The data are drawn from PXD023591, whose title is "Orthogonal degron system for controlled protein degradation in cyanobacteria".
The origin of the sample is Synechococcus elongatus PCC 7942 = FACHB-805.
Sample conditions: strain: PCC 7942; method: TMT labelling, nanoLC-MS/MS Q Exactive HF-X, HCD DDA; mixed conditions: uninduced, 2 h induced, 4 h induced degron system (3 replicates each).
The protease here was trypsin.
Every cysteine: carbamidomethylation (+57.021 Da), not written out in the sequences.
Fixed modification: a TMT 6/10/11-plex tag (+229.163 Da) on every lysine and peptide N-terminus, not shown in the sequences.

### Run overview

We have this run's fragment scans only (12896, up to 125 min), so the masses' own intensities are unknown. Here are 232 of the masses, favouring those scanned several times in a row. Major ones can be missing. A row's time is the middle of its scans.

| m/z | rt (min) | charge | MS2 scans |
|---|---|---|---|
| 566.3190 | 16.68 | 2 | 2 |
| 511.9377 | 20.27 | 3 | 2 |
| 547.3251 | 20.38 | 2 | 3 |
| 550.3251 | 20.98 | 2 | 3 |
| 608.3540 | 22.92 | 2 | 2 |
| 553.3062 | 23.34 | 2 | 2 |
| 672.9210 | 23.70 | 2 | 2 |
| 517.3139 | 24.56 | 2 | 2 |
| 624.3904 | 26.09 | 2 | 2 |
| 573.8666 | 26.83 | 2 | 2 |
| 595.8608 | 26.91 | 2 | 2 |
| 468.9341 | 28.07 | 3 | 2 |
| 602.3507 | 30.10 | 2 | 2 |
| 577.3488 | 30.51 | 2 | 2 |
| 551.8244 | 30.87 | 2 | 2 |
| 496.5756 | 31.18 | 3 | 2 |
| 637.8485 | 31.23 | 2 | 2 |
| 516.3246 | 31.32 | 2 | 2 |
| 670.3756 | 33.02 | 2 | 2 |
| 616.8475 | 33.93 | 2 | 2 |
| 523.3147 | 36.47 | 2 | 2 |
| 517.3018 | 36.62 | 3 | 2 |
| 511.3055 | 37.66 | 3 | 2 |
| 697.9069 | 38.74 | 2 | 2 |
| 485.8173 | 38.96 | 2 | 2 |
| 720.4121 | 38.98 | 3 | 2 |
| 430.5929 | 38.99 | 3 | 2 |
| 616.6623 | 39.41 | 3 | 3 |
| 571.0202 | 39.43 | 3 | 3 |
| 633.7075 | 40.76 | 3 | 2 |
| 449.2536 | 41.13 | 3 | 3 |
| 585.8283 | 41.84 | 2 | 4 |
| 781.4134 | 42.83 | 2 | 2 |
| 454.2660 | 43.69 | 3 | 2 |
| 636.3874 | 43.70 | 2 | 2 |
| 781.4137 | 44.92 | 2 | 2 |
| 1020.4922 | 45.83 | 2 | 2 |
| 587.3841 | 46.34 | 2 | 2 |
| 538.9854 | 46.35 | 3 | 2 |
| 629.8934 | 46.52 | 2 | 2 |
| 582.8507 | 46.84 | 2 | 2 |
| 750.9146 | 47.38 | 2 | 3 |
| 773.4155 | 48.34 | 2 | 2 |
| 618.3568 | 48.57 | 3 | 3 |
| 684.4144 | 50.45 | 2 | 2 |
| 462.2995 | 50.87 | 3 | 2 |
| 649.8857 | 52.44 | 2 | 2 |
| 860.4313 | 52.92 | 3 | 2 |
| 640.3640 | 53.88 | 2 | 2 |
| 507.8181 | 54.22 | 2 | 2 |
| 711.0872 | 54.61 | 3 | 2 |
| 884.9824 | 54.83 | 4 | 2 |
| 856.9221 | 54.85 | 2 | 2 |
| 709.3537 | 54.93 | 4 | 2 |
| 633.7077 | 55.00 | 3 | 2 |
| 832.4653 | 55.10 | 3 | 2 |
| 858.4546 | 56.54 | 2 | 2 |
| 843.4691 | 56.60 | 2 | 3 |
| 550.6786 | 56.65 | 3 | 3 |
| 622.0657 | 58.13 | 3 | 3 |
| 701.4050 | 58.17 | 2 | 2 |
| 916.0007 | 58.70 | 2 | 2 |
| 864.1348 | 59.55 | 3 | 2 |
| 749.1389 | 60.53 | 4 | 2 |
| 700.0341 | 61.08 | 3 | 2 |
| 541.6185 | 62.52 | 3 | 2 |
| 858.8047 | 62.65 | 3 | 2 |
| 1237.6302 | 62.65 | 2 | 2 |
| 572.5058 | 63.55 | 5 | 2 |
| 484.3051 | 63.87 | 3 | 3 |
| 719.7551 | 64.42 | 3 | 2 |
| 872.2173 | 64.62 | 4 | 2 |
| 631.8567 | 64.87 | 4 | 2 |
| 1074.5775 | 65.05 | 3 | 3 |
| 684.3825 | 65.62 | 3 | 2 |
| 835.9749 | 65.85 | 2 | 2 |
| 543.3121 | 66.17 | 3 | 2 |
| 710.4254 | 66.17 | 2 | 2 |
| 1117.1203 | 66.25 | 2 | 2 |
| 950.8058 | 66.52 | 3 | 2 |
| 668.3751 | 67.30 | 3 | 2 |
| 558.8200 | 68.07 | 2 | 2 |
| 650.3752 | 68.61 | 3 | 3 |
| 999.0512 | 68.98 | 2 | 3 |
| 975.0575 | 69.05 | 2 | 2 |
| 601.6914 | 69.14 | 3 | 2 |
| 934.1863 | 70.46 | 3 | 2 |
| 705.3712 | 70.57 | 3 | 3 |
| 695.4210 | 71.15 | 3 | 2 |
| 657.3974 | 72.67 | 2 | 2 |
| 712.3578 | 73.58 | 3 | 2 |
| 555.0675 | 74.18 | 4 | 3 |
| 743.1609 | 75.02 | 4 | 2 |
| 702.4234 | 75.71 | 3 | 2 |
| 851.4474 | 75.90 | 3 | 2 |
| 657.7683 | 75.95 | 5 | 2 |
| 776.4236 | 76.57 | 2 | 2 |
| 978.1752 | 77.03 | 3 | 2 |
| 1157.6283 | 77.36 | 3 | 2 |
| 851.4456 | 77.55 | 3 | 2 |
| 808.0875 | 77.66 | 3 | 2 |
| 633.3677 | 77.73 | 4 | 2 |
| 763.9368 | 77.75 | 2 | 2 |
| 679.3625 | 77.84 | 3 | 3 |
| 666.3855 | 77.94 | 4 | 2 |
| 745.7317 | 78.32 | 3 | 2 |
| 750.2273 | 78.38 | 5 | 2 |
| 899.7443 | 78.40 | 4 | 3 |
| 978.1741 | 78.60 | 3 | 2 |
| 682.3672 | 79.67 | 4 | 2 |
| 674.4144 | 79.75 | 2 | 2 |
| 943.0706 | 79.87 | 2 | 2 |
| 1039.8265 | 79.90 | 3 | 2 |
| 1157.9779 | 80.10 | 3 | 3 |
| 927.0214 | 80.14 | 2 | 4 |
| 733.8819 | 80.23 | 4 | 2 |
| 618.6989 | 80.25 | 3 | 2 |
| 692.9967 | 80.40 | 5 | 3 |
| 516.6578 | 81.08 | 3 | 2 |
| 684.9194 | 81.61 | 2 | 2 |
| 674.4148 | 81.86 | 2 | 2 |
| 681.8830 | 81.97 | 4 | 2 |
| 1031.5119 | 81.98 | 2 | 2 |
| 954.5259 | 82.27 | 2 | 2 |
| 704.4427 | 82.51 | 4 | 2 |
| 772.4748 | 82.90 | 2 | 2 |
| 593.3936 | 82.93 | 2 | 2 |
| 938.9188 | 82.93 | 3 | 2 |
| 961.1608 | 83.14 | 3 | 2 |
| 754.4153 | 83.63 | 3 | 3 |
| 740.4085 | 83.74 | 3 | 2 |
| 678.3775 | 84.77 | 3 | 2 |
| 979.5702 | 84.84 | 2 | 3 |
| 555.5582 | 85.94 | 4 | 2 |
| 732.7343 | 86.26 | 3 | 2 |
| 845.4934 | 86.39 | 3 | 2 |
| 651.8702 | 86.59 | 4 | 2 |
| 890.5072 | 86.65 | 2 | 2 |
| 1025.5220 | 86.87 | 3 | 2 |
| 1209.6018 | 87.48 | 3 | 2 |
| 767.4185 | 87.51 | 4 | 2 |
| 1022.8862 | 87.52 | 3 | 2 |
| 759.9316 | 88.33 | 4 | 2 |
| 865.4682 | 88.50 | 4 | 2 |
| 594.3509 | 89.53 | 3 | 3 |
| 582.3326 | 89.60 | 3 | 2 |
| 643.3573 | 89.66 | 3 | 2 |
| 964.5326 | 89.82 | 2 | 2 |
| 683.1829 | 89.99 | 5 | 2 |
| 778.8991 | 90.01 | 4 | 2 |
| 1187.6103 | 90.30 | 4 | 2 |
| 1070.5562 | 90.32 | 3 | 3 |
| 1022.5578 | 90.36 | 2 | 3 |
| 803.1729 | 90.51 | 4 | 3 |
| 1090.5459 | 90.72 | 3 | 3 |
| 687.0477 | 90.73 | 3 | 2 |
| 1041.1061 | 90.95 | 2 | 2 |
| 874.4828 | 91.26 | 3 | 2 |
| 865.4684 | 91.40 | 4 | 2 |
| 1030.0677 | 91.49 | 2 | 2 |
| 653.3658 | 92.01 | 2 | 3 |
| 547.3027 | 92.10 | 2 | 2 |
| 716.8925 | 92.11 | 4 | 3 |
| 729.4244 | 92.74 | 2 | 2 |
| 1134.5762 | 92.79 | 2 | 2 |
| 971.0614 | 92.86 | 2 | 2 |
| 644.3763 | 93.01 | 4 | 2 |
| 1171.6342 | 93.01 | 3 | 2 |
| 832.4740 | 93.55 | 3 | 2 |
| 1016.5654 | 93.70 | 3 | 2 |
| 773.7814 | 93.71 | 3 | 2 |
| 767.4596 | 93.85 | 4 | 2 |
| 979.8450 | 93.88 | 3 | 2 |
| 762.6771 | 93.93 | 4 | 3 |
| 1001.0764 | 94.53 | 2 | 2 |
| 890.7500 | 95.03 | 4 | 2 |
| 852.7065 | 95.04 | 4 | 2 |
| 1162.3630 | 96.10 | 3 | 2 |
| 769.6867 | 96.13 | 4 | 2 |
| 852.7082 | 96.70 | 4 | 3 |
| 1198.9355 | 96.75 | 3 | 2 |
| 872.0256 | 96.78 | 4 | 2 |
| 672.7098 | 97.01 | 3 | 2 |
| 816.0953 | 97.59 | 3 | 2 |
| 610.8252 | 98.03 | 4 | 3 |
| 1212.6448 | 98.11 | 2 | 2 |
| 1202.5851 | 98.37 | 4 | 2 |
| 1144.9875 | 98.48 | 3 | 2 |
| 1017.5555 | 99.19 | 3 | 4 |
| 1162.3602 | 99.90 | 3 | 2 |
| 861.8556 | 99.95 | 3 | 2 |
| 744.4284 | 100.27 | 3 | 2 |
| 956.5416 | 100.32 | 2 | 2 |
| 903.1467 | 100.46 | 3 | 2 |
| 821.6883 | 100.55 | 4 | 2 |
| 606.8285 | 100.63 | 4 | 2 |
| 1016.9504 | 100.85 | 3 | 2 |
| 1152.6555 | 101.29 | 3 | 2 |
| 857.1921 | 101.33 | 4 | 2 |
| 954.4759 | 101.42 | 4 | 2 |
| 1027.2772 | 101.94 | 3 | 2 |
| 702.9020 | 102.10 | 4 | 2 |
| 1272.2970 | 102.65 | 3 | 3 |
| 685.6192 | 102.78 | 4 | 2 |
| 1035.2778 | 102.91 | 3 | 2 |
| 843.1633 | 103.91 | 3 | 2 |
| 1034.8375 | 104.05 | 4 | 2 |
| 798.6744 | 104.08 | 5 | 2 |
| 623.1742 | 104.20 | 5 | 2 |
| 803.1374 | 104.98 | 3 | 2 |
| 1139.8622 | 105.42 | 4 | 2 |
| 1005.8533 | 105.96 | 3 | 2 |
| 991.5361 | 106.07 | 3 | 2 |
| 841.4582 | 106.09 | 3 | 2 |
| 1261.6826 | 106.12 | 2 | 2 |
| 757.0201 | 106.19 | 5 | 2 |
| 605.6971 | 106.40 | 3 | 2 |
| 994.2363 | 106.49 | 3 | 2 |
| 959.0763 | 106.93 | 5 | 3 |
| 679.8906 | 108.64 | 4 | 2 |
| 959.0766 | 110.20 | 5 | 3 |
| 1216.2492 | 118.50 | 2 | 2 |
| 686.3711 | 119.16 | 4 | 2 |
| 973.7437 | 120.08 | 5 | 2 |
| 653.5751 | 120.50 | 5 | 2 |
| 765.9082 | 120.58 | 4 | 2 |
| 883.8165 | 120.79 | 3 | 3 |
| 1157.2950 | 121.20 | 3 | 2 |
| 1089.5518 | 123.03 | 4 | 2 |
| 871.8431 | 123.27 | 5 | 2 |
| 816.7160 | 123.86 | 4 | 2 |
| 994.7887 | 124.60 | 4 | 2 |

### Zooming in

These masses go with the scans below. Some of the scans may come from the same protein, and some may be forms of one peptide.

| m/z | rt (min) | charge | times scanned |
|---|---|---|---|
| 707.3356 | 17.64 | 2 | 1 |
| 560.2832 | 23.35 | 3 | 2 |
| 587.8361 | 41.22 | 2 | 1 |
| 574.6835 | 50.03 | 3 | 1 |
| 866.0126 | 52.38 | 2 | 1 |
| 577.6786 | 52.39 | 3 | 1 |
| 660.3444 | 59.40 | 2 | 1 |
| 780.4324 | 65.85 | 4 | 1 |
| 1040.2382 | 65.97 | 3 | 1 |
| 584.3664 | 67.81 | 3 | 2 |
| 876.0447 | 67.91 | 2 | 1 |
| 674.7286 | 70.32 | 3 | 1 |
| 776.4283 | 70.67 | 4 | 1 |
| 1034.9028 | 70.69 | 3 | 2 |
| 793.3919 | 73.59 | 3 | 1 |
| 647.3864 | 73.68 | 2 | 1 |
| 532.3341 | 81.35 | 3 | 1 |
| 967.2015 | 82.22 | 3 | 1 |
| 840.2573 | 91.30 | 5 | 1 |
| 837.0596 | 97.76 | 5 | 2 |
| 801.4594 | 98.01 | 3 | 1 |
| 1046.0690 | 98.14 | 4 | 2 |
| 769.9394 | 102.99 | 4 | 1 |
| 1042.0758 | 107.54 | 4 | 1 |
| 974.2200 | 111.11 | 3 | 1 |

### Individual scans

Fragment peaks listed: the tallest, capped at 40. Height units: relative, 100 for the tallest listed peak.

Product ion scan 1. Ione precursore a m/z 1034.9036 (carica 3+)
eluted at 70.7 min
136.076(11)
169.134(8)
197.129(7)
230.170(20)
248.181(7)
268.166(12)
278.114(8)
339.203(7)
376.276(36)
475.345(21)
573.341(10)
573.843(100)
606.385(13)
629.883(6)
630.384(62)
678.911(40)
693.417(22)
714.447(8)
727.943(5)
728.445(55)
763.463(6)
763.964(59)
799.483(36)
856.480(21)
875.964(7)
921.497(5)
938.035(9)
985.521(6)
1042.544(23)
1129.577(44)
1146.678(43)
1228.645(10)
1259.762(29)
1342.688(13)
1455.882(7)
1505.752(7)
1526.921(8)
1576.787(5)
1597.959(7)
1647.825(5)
Annotation:
573.84 → b6^2+
630.38 → b7^2+
763.96 → b10^2+
728.45 → b9^2+
1129.58 → y8
1146.68 → b6
678.91 → b8^2+
376.28 → y1
799.48 → b11^2+
1259.76 → b7
1042.54 → y7
693.42 → y4
475.35 → y2
856.48 → y5
230.17 → whole tag
606.39 → y3
1342.69 → y10
268.17 → internal PVA
136.08 → imm(Y)
1228.65 → y9
938.04 → b13^2+
169.13 → internal PV-28
278.11 → internal YN
1526.92 → b10
1505.75 → y11
1455.88 → b9
197.13 → internal PV
1597.96 → b11
339.20 → internal PVAA
985.52 → y6
1576.79 → y12
1647.83 → y13
Rank 1: IKETTDLPVAAYNVSGEYSMVK, 99%

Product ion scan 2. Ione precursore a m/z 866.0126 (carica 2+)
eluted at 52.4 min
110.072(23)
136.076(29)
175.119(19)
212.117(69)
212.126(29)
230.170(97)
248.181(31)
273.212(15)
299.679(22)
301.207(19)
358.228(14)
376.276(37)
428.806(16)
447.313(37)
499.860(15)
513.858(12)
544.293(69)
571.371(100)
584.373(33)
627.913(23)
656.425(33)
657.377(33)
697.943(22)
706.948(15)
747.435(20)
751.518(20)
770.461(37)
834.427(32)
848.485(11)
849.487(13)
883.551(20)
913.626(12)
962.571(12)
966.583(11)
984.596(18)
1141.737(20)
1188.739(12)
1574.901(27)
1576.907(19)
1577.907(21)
Annotation:
230.17 → whole tag
544.29 → b4
376.28 → y1
770.46 → b6
447.31 → y2
657.38 → b5
584.37 → y3
136.08 → imm(Y)
110.07 → imm(H)
883.55 → b7
747.44 → y4
301.21 → b1
984.60 → b8
273.21 → a1
358.23 → b2
966.58 → b8-18
848.49 → y5
Rank 1: AGADLILTYHAK, 99%

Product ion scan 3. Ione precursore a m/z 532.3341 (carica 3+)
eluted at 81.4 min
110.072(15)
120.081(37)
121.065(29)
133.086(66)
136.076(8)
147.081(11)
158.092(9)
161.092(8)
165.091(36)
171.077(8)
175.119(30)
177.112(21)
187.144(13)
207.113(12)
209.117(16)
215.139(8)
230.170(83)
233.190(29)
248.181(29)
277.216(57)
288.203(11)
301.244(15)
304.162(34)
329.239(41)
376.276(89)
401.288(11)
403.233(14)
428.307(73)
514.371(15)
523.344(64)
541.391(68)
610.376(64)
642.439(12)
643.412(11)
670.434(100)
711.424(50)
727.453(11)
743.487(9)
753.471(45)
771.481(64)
Annotation:
670.43 → b4
376.28 → y1
230.17 → whole tag
428.31 → b2
541.39 → b3
610.38 → y3
523.34 → y2
771.48 → b5
711.42 → y4
753.47 → b5-18
329.24 → b1
120.08 → imm(F)
301.24 → a1
187.14 → internal TL-28
642.44 → a4
743.49 → a5
215.14 → internal TL
Rank 1: VVLETLTSFK, 99%

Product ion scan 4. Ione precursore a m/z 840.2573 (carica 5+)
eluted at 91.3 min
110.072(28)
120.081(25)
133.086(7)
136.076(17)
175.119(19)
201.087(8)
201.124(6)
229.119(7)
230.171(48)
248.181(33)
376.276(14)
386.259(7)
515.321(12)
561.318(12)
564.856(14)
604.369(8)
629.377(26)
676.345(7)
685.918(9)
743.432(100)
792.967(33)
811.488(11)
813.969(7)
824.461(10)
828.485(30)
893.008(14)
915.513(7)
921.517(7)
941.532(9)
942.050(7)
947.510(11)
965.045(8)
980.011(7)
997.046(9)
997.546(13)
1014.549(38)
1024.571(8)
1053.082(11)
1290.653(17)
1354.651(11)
Annotation:
743.43 → b9^2+
230.17 → whole tag
1014.55 → b15^2+
792.97 → b10^2+
828.49 → b11^2+
629.38 → b7^2+
175.12 → y1
1290.65 → y11-64
136.08 → imm(Y)
564.86 → b6^2+
893.01 → b12^2+
561.32 → y4
515.32 → b5^2+
1354.65 → y11
685.92 → b8^2+
201.09 → internal AE
604.37 → internal M[Oxidation]VK
921.52 → b13^2+
229.12 → internal EV
676.35 → y5
201.12 → internal LS
Rank 1: EALKEVELDVAEGADIVM[Oxidation]VKPALSYM[Oxidation]DIICR, 90%

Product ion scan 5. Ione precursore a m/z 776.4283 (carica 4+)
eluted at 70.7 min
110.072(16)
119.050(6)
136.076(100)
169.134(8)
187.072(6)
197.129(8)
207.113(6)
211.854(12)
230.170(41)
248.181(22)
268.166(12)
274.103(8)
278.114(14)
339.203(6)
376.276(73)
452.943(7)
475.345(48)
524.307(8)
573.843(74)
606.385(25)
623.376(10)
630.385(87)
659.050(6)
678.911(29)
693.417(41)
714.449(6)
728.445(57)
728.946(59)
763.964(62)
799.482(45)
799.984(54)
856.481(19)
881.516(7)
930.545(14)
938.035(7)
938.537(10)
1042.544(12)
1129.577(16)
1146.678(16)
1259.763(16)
The same neutral mass as scan 1, in a different charge state and at about the same time. The peaks in common include that scan's b13^2+, y1, y2, y3, y4, y5, y7 and y8.
Annotation:
136.08 → imm(Y)
630.39 → b7^2+
573.84 → b6^2+
376.28 → y1
763.96 → b10^2+
728.95 → b9^2+ 13C
728.45 → b9^2+
799.98 → b11^2+ 13C
475.35 → y2
799.48 → b11^2+
230.17 → whole tag
693.42 → y4
678.91 → b8^2+
606.39 → y3
856.48 → y5
1146.68 → b6
1129.58 → y8
1259.76 → b7
278.11 → internal YN
268.17 → internal PVA
1042.54 → y7
938.54 → b13^2+ 13C
197.13 → internal PV
169.13 → internal PV-28
274.10 → internal SGE
938.04 → b13^2+
187.07 → internal GE
339.20 → internal PVAA
Rank 1: IKETTDLPVAAYNVSGEYSMVK, 99%

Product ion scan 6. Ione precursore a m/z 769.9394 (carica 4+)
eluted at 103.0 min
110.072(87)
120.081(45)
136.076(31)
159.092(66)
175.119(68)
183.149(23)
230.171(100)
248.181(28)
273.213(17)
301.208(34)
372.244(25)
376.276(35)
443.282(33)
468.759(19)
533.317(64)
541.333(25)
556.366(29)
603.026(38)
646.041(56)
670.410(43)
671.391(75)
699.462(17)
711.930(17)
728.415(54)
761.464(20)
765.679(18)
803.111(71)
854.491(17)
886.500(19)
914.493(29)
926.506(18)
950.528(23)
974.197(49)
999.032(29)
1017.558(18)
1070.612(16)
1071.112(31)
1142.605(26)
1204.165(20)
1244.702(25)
Annotation:
230.17 → whole tag
803.11 → y18^3+
175.12 → y1
159.09 → imm(W)
646.04 → y14^3+
120.08 → imm(F)
670.41 → b5
603.03 → y13^3+
301.21 → b1
443.28 → b3
556.37 → b4
372.24 → b2
541.33 → y7^2+
1204.17 → y18^2+
761.46 → y11^2+
765.68 → p-17^4+
1017.56 → y15-17^2+
711.93 → y10^2+
273.21 → a1
Rank 1: AAALNGWIDEERVVLETLTSFKR, 99%

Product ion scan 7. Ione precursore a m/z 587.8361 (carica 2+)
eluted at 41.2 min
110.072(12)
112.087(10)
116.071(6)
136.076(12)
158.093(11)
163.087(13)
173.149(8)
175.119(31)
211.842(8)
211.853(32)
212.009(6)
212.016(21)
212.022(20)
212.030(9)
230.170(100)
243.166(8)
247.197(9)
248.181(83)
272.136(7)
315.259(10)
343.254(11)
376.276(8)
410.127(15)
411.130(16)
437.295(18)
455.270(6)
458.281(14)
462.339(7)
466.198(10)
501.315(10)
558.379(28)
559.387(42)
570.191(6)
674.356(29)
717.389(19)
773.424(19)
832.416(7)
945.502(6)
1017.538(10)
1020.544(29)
Annotation:
230.17 → whole tag
175.12 → y1
674.36 → b4
717.39 → y6
773.42 → b5
458.28 → b2
343.25 → b1
158.09 → y1-17
112.09 → imm(R-17)
315.26 → a1
501.32 → y4
832.42 → y7
272.14 → y2-17
Rank 1: IDSEVLNR, 99%

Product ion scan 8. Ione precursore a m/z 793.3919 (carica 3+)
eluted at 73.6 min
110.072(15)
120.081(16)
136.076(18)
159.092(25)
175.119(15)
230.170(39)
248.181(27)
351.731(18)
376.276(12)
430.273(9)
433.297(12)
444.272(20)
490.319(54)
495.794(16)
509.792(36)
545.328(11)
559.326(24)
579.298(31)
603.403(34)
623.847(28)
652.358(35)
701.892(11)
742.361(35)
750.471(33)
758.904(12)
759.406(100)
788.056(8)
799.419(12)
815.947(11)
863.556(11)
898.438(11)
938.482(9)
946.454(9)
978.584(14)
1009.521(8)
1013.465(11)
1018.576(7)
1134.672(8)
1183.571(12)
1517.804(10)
Annotation:
230.17 → whole tag
742.36 → b4
579.30 → b3
159.09 → imm(W)
136.08 → imm(Y)
120.08 → imm(F)
110.07 → imm(H)
175.12 → y1
1183.57 → y10
1013.47 → y8
898.44 → y7
938.48 → b6
1009.52 → b7
Rank 1: SFDYPVAWGIDLQSEHER, 90%
Probably mixed in: KDGQMVEGVDIFLGGK, charge 3, m/z 794.12; its peaks: y1 376.28, y2 433.30, y3 490.32, y4 603.40, y5 750.47, y6 863.56, y7 978.58, b5 1018.58, y9 1134.67, b10 1517.80

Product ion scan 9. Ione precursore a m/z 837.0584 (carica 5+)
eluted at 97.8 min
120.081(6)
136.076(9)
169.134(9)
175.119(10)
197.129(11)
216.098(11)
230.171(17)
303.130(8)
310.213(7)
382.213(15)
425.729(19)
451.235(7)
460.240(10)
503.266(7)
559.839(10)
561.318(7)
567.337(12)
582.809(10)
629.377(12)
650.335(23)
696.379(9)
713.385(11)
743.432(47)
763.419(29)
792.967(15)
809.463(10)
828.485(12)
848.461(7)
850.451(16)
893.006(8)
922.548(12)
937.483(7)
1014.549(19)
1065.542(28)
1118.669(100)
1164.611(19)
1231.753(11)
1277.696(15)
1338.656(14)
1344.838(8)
Compared with scan 4, the neutral mass is about 15.99 Da lighter. Shared peaks include that scan's b7^2+, b9^2+, b10^2+, b11^2+, b12^2+, b15^2+, y1 and y4. Shifted by that mass: that scan's y11 to 1338.66.
Annotation:
743.43 → b9^2+
1014.55 → b15^2+
230.17 → whole tag
792.97 → b10^2+
1338.66 → y11
828.49 → b11^2+
629.38 → b7^2+
175.12 → y1
136.08 → imm(Y)
893.01 → b12^2+
561.32 → y4
848.46 → y12^2+
Rank 1: EALKEVELDVAEGADIVM[Oxidation]VKPALSYMDIICR, 90%
Probably mixed in: SGEFLSSQVLIPVLIEHLAAR, charge 3, m/z 836.82; its peaks: b3 503.27, y5 567.34, b4 650.34, y6 696.38, b5 763.42, y7 809.46, b6 850.45, y8 922.55, b7 937.48, b8 1065.54, y10 1118.67, b9 1164.61, y11 1231.75, b10 1277.70, y12 1344.84

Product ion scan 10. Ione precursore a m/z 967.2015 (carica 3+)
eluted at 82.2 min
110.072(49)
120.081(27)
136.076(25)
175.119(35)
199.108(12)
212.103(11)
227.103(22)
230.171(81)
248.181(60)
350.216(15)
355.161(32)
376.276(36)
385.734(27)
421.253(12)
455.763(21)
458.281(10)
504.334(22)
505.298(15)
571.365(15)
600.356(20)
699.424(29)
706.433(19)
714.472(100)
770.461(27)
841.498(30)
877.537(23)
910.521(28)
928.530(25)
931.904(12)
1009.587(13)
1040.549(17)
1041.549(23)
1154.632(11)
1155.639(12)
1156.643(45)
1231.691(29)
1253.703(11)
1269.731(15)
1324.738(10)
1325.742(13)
Annotation:
714.47 → y4
230.17 → whole tag
1156.64 → b9
376.28 → y1
355.16 → internal PEQ
841.50 → b6
1231.69 → y8
699.42 → b4
910.52 → b7-18
770.46 → b5
136.08 → imm(Y)
928.53 → b7
877.54 → y5
504.33 → y2
227.10 → internal PE
1269.73 → b10
571.37 → b3
1009.59 → b8-18
199.11 → internal PE-28
458.28 → b2
Rank 1: VELQAASVEIVGGADPEQYPLQK, 99%

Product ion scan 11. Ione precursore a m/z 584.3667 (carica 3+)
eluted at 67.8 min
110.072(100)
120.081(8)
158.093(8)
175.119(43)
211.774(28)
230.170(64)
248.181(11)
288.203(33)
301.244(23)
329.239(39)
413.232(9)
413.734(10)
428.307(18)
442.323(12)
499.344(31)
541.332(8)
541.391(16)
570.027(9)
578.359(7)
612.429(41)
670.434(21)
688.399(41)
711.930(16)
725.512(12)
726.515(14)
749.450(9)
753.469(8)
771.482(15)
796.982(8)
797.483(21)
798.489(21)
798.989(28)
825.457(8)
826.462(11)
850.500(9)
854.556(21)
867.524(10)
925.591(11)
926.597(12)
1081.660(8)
Against scan 3, this peptide measures about 156.10 Da heavier. The peaks in common include that scan's b1, b2, b3, b4 and b5. Moved by the same mass: that scan's y4 to 867.52 (y5 here).
Annotation:
230.17 → whole tag
175.12 → y1
329.24 → b1
301.24 → a1
670.43 → b4
428.31 → b2
711.93 → y10^2+
541.39 → b3
771.48 → b5
867.52 → y5
850.50 → y5-17
749.45 → y4-17
1081.66 → y7
158.09 → y1-17
120.08 → imm(F)
753.47 → b5-18
541.33 → y7^2+
578.36 → p-18^3+
Rank 1: VVLETLTSFKR, 99%
Probably mixed in: VIGLLEAHGITEIR, charge 3, m/z 584.02; its peaks: y2 288.20, b2 442.32, b3 499.34, b4 612.43, y6 688.40, b5 725.51, y7 825.46, b6 854.56, b7 925.59

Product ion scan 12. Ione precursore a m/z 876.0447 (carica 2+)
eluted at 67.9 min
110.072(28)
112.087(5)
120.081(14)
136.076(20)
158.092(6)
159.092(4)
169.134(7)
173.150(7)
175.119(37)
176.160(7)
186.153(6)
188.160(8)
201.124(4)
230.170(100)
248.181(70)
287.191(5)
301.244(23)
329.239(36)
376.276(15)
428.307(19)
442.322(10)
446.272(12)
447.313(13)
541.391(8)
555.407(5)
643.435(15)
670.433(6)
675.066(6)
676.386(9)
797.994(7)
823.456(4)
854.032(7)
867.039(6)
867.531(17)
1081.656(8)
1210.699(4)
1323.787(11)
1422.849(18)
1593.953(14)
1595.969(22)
Same neutral mass as scan 11, in a different charge state and at about the same time. Recurring here: scan 11's b1, b2, b3, b4, y1, y5 and y7.
Annotation:
230.17 → whole tag
175.12 → y1
329.24 → b1
301.24 → a1
428.31 → b2
1422.85 → y10
867.53 → y5
120.08 → imm(F)
1323.79 → y9
541.39 → b3
1081.66 → y7
867.04 → p-18^2+
158.09 → y1-17
670.43 → b4
112.09 → imm(R-17)
1210.70 → y8
Rank 1: VVLETLTSFKR, 99%

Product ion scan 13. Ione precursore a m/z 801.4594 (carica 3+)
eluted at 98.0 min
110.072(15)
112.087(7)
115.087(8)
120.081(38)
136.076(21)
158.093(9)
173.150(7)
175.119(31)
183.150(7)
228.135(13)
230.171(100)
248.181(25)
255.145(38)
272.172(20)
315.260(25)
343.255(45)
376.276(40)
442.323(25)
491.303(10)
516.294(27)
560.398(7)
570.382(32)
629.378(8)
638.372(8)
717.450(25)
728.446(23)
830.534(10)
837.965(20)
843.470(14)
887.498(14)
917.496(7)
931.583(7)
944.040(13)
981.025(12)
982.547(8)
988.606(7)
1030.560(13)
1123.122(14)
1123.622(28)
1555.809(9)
Annotation:
230.17 → whole tag
343.26 → b1
255.15 → y2-17
120.08 → imm(F)
570.38 → b3
175.12 → y1
516.29 → y4
315.26 → a1
717.45 → b4
442.32 → b2
728.45 → y6
272.17 → y2
837.97 → b13^2+
843.47 → y7
887.50 → b14^2+
228.14 → internal VQ
1030.56 → y18^2+
944.04 → b15^2+
981.03 → y17^2+
830.53 → b5
158.09 → y1-17
1555.81 → y14-17
629.38 → y5
982.55 → y8-17
931.58 → b6
988.61 → b7
112.09 → imm(R-17)
Rank 1: LVQFITGMGNIRDVIPFPR, 99%

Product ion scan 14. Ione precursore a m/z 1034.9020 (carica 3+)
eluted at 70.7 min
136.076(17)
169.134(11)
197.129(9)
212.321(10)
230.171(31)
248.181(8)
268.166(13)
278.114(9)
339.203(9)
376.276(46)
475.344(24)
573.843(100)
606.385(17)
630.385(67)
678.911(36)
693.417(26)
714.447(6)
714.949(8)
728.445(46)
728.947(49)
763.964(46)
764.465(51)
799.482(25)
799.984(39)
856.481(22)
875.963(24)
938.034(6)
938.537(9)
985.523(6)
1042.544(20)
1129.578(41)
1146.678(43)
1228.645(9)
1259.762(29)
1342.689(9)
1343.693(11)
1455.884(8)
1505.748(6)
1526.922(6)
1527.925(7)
The same neutral mass as scan 5, at another charge and at about the same time. Recurring here: scan 5's b13^2+, y1, y2, y3, y4, y5, y7 and y8.
Annotation:
573.84 → b6^2+
630.39 → b7^2+
764.47 → b10^2+ 13C
728.95 → b9^2+ 13C
376.28 → y1
763.96 → b10^2+
728.45 → b9^2+
1146.68 → b6
1129.58 → y8
799.98 → b11^2+ 13C
678.91 → b8^2+
230.17 → whole tag
1259.76 → b7
693.42 → y4
799.48 → b11^2+
475.34 → y2
856.48 → y5
1042.54 → y7
136.08 → imm(Y)
606.39 → y3
268.17 → internal PVA
1343.69 → y10 13C
169.13 → internal PV-28
1228.65 → y9
339.20 → internal PVAA
1342.69 → y10
938.54 → b13^2+ 13C
197.13 → internal PV
278.11 → internal YN
1455.88 → b9
1527.93 → b10 13C
938.03 → b13^2+
1526.92 → b10
1505.75 → y11
985.52 → y6
Rank 1: IKETTDLPVAAYNVSGEYSMVK, 99%

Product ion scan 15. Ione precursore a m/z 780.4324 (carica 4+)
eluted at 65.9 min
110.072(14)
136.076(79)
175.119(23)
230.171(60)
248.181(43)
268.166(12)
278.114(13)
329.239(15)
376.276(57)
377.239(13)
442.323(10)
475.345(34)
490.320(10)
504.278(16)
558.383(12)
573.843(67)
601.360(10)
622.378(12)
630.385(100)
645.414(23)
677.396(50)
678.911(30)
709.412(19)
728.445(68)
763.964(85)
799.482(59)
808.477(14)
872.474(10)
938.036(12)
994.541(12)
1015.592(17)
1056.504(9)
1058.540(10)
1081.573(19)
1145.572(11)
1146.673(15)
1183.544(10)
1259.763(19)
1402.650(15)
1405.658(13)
Relative to scan 1, the neutral mass is about 16.01 Da heavier. Shared peaks include that scan's b7^2+, b8^2+, b9^2+, b10^2+, b11^2+, b13^2+, y1 and y2. Moved by the same mass: that scan's y4 to 709.41, y5 to 872.47, y7 to 1058.54, y8 to 1145.57.
Annotation:
630.39 → b7^2+
763.96 → b10^2+
136.08 → imm(Y)
728.45 → b9^2+
573.84 → b6^2+
230.17 → whole tag
799.48 → b11^2+
376.28 → y1
475.35 → y2
678.91 → b8^2+
645.41 → y4-64
709.41 → y4
1081.57 → y8-64
1259.76 → b7
1146.67 → b6
808.48 → y5-64
278.11 → internal YN
938.04 → b13^2+
622.38 → y3
558.38 → y3-64
268.17 → internal PVA
994.54 → y7-64
1145.57 → y8
1058.54 → y7
872.47 → y5
Rank 1: IKETTDLPVAAYNVSGEYSM[Oxidation]VK, 99%

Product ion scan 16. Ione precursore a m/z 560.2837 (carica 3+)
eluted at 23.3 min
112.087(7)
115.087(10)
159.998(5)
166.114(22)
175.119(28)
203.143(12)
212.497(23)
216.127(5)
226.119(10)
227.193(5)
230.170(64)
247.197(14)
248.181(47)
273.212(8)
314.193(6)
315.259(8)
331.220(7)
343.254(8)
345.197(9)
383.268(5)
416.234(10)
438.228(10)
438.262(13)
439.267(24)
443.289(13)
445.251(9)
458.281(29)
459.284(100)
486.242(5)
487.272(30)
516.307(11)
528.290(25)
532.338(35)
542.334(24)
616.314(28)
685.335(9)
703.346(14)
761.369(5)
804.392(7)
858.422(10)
Annotation:
230.17 → whole tag
487.27 → b3
175.12 → y1
616.31 → b4
166.11 → y2^2+
703.35 → b5
416.23 → b2
438.23 → y7^2+
226.12 → internal PQ
858.42 → y7-17
685.34 → b5-18
345.20 → b1
804.39 → b6
331.22 → y2
112.09 → imm(R-17)
314.19 → y2-17
486.24 → y4-17
761.37 → y6-17
Rank 1: DAAESTPQFGDRR, 99%

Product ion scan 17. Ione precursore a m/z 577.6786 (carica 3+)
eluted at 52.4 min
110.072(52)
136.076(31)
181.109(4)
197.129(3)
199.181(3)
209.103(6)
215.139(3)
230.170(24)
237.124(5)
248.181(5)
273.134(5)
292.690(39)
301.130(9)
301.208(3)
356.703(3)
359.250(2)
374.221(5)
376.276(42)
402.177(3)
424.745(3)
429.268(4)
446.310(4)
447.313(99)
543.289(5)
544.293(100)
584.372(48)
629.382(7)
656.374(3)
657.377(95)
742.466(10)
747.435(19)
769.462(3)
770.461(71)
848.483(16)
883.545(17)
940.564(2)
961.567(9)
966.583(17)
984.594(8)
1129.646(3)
Same neutral mass as scan 2, in a different charge state and at about the same time. Recurring here: scan 2's b6, b7, b8, y1, y2, y3, y4 and y5.
Annotation:
544.29 → b4
447.31 → y2
657.38 → b5
770.46 → b6
110.07 → imm(H)
584.37 → y3
376.28 → y1
292.69 → y3^2+
136.08 → imm(Y)
230.17 → whole tag
747.44 → y4
966.58 → b8-18
883.55 → b7
848.48 → y5
742.47 → a6
961.57 → y6
301.13 → internal YH
984.59 → b8
629.38 → a5
209.10 → internal HA
273.13 → internal YH-28
374.22 → y4^2+
429.27 → b3
181.11 → internal HA-28
301.21 → b1
215.14 → internal LT
402.18 → internal TYH
1129.65 → b9-18
197.13 → internal LT-18
424.75 → y5^2+
359.25 → y1-17
Rank 1: AGADLILTYHAK, 99%

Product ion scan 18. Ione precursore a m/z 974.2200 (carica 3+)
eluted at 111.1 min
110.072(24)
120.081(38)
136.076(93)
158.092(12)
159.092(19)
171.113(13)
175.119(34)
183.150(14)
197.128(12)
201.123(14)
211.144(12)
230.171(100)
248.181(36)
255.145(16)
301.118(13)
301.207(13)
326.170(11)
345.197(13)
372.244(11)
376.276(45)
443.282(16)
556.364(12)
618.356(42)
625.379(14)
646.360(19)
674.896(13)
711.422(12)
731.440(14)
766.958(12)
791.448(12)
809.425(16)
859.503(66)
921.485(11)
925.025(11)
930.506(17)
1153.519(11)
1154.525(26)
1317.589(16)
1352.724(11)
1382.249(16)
Relative to scan 6, the neutral mass is about 156.09 Da lighter. The peaks in common include that scan's b1, b2, b3 and b4.
Annotation:
230.17 → whole tag
376.28 → y1
120.08 → imm(F)
159.09 → imm(W)
443.28 → b3
674.90 → y10-17^2+
301.21 → b1
711.42 → y4
556.36 → b4
372.24 → b2
Rank 1: AAALNGWIDEERVVLETLTSFK, 90%

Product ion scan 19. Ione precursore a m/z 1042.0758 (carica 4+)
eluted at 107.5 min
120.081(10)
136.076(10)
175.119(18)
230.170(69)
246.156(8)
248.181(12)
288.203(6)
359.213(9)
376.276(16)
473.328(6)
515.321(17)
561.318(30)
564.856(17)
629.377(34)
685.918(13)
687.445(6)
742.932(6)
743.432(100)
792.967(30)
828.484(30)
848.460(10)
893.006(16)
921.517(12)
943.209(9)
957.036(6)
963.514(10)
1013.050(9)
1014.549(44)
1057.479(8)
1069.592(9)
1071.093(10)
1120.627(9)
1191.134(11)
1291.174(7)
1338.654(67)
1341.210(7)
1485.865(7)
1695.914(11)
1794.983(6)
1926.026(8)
Compared with scan 9, this peptide measures about 15.98 Da lighter. Shared peaks include scan 9's b10^2+, b11^2+, b12^2+, b15^2+, y1, y4, y11 and y12^2+.
Annotation:
743.43 → b9^2+
230.17 → whole tag
1338.65 → y11
1014.55 → b15^2+
629.38 → b7^2+
561.32 → y4
828.48 → b11^2+
792.97 → b10^2+
175.12 → y1
515.32 → b5^2+
564.86 → b6^2+
893.01 → b12^2+
685.92 → b8^2+
921.52 → b13^2+
1191.13 → y19^2+
1695.91 → y12
136.08 → imm(Y)
1071.09 → b16^2+
848.46 → y12^2+
963.51 → y14^2+
1120.63 → b17^2+
943.21 → b20^3+
359.21 → b1
1069.59 → y16^2+
1013.05 → y15^2+
1057.48 → y8
1926.03 → y14
1485.87 → b9
1291.17 → y21^2+
1794.98 → y13
957.04 → b14^2+
687.45 → internal VMVK
Rank 1: EALKEVELDVAEGADIVMVKPALSYMDIICR, 99%

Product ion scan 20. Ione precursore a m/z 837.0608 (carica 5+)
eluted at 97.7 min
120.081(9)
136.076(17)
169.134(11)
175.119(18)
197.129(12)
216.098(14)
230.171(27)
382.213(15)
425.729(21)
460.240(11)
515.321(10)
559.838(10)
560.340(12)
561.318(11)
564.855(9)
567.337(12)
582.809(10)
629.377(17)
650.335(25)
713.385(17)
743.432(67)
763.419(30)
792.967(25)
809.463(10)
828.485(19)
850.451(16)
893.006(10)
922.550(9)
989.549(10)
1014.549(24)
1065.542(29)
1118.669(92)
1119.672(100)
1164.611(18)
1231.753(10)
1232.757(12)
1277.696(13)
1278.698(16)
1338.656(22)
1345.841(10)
The same precursor as scan 9 and at about the same time. Recurring here: that scan's b9^2+, b10^2+, b11^2+, b12^2+, b15^2+, y1, y4 and y11.
Annotation:
743.43 → b9^2+
230.17 → whole tag
792.97 → b10^2+
1014.55 → b15^2+
1338.66 → y11
828.49 → b11^2+
175.12 → y1
629.38 → b7^2+
136.08 → imm(Y)
561.32 → y4
893.01 → b12^2+
515.32 → b5^2+
564.86 → b6^2+
Rank 1: EALKEVELDVAEGADIVM[Oxidation]VKPALSYMDIICR, 85%
Probably mixed in: SGEFLSSQVLIPVLIEHLAAR, charge 3, m/z 836.82; its peaks: y5 567.34, b4 650.34, b5 763.42, y7 809.46, b6 850.45, y8 922.55, b8 1065.54, y10 1118.67, b9 1164.61, y11 1231.75, b10 1277.70

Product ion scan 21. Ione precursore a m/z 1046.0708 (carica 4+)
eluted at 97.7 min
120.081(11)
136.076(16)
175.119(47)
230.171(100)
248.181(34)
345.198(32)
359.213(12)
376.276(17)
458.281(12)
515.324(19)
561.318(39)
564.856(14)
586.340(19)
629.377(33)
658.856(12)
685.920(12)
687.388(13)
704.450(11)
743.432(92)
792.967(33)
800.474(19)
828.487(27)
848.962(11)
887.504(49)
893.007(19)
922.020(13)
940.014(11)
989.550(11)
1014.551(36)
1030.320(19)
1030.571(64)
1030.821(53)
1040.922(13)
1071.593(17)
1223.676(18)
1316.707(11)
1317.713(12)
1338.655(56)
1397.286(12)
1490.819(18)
The same neutral mass as scan 9, at another charge and at about the same time. Shared peaks include scan 9's b9^2+, b10^2+, b11^2+, b12^2+, b15^2+, y1, y4 and y11.
Annotation:
230.17 → whole tag
743.43 → b9^2+
1338.66 → y11
175.12 → y1
561.32 → y4
1014.55 → b15^2+
792.97 → b10^2+
629.38 → b7^2+
828.49 → b11^2+
515.32 → b5^2+
893.01 → b12^2+
136.08 → imm(Y)
564.86 → b6^2+
359.21 → b1
685.92 → b8^2+
Rank 1: EALKEVELDVAEGADIVM[Oxidation]VKPALSYMDIICR, 90%

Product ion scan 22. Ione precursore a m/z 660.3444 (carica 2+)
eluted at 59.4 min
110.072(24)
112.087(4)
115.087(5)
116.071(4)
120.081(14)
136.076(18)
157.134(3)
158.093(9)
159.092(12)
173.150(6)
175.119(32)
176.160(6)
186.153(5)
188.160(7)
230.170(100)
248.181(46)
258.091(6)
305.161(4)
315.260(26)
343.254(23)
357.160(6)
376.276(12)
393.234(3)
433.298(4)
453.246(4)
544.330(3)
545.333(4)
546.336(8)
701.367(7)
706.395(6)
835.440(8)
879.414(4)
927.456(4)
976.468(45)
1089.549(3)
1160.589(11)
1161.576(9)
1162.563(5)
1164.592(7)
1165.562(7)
Annotation:
230.17 → whole tag
175.12 → y1
136.08 → imm(Y)
120.08 → imm(F)
158.09 → y1-17
835.44 → b5
706.40 → b4
112.09 → imm(R-17)
927.46 → y7
305.16 → y2-17
393.23 → b1
Rank 1: YLAEEYFR, 99%

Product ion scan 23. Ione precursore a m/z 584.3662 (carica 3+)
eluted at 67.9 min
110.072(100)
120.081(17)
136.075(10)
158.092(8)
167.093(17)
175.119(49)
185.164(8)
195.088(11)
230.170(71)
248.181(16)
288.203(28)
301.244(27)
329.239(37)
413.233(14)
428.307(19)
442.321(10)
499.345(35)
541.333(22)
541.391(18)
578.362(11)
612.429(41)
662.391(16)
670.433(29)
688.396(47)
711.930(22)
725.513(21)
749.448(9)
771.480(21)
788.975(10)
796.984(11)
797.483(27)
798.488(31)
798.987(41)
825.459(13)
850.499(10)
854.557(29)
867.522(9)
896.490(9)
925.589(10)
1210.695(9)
Same precursor as scan 11 and at about the same time. Recurring here: that scan's b2, b3, b4, b5, y1, y5, y7^2+ and y10^2+.
Annotation:
230.17 → whole tag
175.12 → y1
329.24 → b1
670.43 → b4
301.24 → a1
711.93 → y10^2+
541.33 → y7^2+
771.48 → b5
428.31 → b2
541.39 → b3
120.08 → imm(F)
662.39 → y9^2+
578.36 → p-18^3+
850.50 → y5-17
749.45 → y4-17
1210.70 → y8
867.52 → y5
158.09 → y1-17
Rank 1: VVLETLTSFKR, 99%
Probably mixed in: VIGLLEAHGITEIR, charge 3, m/z 584.02; its peaks: y2 288.20, b2 442.32, b3 499.35, b4 612.43, y6 688.40, b5 725.51, y7 825.46, b6 854.56, y8 896.49, b7 925.59

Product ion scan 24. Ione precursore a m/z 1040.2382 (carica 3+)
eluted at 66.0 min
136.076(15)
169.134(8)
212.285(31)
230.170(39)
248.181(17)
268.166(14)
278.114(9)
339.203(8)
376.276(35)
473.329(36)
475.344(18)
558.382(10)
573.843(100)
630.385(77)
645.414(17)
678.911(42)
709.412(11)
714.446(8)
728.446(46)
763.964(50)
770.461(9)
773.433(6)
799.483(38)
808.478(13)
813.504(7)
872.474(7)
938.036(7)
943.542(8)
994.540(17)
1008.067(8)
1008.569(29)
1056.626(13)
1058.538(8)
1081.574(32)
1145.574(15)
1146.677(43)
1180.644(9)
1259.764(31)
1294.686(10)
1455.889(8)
The same neutral mass as scan 15, in a different charge state and at about the same time. Recurring here: scan 15's b11^2+, b13^2+, y1, y2, y4, y5, y7 and y8.
Annotation:
573.84 → b6^2+
630.39 → b7^2+
763.96 → b10^2+
728.45 → b9^2+
1146.68 → b6
678.91 → b8^2+
230.17 → whole tag
799.48 → b11^2+
376.28 → y1
1081.57 → y8-64
1259.76 → b7
475.34 → y2
994.54 → y7-64
645.41 → y4-64
136.08 → imm(Y)
1145.57 → y8
268.17 → internal PVA
808.48 → y5-64
709.41 → y4
1294.69 → y10-64
558.38 → y3-64
278.11 → internal YN
1180.64 → y9-64
1058.54 → y7
339.20 → internal PVAA
1455.89 → b9
938.04 → b13^2+
872.47 → y5
Rank 1: IKETTDLPVAAYNVSGEYSM[Oxidation]VK, 99%

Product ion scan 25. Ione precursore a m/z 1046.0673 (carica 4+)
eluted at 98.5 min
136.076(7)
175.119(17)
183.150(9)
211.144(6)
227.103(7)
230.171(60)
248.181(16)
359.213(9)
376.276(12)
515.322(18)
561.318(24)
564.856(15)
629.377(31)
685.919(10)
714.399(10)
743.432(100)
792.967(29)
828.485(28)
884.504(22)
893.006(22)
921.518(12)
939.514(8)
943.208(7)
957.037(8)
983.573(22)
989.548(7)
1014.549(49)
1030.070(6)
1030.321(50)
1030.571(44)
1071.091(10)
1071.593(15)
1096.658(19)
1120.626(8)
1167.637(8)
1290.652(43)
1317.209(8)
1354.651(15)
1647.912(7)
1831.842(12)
Same precursor as scan 21. A modification may sit on another residue here, which would move the fragments between the two sites. Recurring here: scan 21's b8^2+, b9^2+, b10^2+, b11^2+, b12^2+, b15^2+, y1 and y4.
Annotation:
743.43 → b9^2+
230.17 → whole tag
1014.55 → b15^2+
1290.65 → y21-17^2+
629.38 → b7^2+
792.97 → b10^2+
828.49 → b11^2+
561.32 → y4
893.01 → b12^2+
515.32 → b5^2+
175.12 → y1
564.86 → b6^2+
1354.65 → y11
1071.59 → b16^2+ 13C
921.52 → b13^2+
685.92 → b8^2+
1071.09 → b16^2+
359.21 → b1
1120.63 → b17^2+
957.04 → b14^2+
1647.91 → y12-64
136.08 → imm(Y)
943.21 → b20^3+
1030.07 → p-64^4+
Rank 1: EALKEVELDVAEGADIVMVKPALSYM[Oxidation]DIICR, 98%

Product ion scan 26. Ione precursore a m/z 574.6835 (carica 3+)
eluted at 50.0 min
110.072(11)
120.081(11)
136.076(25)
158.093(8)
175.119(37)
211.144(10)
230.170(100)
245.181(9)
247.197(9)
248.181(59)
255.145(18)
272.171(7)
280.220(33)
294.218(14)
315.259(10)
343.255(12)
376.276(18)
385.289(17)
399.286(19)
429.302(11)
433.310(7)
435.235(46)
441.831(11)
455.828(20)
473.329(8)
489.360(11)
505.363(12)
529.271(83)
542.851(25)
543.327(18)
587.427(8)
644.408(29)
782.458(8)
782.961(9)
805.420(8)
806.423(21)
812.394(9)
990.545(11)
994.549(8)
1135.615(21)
Annotation:
230.17 → whole tag
435.24 → y3
175.12 → y1
644.41 → b7^2+
136.08 → imm(Y)
1135.62 → y9
455.83 → b4^2+
399.29 → b3^2+
255.15 → y2-17
294.22 → b1^2+
505.36 → b5^2+
812.39 → y6
587.43 → b1
158.09 → y1-17
272.17 → y2
Rank 1: KPLIVYDYPR, 99%

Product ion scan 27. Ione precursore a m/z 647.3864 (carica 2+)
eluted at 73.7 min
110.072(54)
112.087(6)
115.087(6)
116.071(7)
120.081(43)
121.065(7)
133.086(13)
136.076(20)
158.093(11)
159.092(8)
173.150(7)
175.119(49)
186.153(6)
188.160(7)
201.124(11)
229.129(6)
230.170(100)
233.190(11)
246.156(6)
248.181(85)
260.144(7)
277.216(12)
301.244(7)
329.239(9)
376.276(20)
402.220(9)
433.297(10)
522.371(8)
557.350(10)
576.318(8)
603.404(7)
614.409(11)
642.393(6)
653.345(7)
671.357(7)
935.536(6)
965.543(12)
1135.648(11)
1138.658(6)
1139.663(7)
Annotation:
230.17 → whole tag
175.12 → y1
120.08 → imm(F)
965.54 → y9
614.41 → b4
158.09 → y1-17
329.24 → b1
301.24 → a1
935.54 → b7
246.16 → y2
229.13 → y2-17
112.09 → imm(R-17)
Rank 1: VTALFSSLAR, 99%

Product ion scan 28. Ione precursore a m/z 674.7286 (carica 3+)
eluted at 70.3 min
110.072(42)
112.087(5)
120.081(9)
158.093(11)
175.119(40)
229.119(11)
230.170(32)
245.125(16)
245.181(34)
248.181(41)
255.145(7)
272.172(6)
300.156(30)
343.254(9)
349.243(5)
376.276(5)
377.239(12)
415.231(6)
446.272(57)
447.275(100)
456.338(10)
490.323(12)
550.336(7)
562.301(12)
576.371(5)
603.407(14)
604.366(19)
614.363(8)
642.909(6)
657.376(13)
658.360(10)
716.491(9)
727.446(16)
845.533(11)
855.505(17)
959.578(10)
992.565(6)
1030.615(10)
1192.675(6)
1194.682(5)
Annotation:
110.07 → imm(H)
175.12 → y1
230.17 → whole tag
855.51 → y7
727.45 → y6
603.41 → b3
158.09 → y1-17
845.53 → b5
456.34 → b2
1030.62 → b7
959.58 → b6
343.25 → b1
716.49 → b4
120.08 → imm(F)
614.36 → y5
255.15 → y2-17
272.17 → y2
992.57 → y8
112.09 → imm(R-17)
Rank 1: LIFLENAHQLTLQPR, 99%

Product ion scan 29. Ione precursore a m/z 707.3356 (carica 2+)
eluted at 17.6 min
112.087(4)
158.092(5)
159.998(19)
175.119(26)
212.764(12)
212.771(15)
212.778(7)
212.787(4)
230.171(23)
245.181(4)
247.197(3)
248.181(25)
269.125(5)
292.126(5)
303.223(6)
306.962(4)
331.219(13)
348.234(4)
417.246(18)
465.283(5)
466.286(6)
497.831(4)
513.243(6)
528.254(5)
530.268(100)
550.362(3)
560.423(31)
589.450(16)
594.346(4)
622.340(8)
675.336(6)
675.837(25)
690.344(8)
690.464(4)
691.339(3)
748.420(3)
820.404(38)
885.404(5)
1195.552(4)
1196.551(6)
Annotation:
530.27 → y5
820.40 → b5-64
175.12 → y1
230.17 → whole tag
331.22 → b1
622.34 → b3
303.22 → a1
675.34 → p-64^2+
513.24 → y5-17
466.29 → a2
158.09 → y1-17
269.13 → internal PGN
112.09 → imm(R-17)
594.35 → a3
Rank 1: TYQM[Oxidation]DPGNSR, 90%

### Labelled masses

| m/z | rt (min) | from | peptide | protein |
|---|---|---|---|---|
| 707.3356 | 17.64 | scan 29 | TYQM[Oxidation]DPGNSR | hemB |
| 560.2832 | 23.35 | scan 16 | DAAESTPQFGDRR | hemB |
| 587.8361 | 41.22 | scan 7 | IDSEVLNR | asnS |
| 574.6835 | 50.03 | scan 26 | KPLIVYDYPR | asnS |
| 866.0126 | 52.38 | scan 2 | AGADLILTYHAK | hemB |
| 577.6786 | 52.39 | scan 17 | AGADLILTYHAK | hemB |
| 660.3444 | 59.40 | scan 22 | YLAEEYFR | asnS |
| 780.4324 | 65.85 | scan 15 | IKETTDLPVAAYNVSGEYSM[Oxidation]VK | hemB |
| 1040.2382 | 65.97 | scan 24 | IKETTDLPVAAYNVSGEYSM[Oxidation]VK | hemB |
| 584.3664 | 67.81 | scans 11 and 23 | VVLETLTSFKR | hemB |
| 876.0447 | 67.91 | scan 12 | VVLETLTSFKR | hemB |
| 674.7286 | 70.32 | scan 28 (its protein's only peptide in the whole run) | LIFLENAHQLTLQPR | D-alanyl-D-alanine carboxypeptidase/D-alanyl-D-alanine-endopeptidase (Q31LV5) (rests on one peptide) |
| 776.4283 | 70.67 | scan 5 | IKETTDLPVAAYNVSGEYSMVK | hemB |
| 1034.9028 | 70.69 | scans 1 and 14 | IKETTDLPVAAYNVSGEYSMVK | hemB |
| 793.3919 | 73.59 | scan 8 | SFDYPVAWGIDLQSEHER | asnS |
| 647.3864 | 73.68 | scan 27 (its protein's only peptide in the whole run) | VTALFSSLAR | trpF (rests on one peptide) |
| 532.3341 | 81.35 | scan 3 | VVLETLTSFK | hemB |
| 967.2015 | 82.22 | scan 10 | VELQAASVEIVGGADPEQYPLQK | asnS |
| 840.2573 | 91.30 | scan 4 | EALKEVELDVAEGADIVM[Oxidation]VKPALSYM[Oxidation]DIICR | hemB |
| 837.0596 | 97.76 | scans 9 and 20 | EALKEVELDVAEGADIVM[Oxidation]VKPALSYMDIICR | hemB |
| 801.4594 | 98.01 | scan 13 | LVQFITGMGNIRDVIPFPR | asnS |
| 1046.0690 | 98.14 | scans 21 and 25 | EALKEVELDVAEGADIVMVKPALSYM[Oxidation]DIICR | hemB |
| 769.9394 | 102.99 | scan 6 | AAALNGWIDEERVVLETLTSFKR | hemB |
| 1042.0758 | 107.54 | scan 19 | EALKEVELDVAEGADIVMVKPALSYMDIICR | hemB |
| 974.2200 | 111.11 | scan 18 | AAALNGWIDEERVVLETLTSFK | hemB |

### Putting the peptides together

- Scans 1, 2, 3, 4, 5, 6, 9, 11, 12, 14, 15, 16, 17, 18, 19, 20, 21, 23, 24, 25 and 29: 9 peptides of Delta-aminolevulinic acid dehydratase (hemB, P43087). These scans cover residues 209-319 of its 326 residues.
- Scans 7, 8, 10, 13, 22 and 26: 6 peptides of Asparagine--tRNA ligase (asnS, Q31Q07). These scans cover residues 88-110, 288-295, 322-357 and 437-455 of its 462 residues.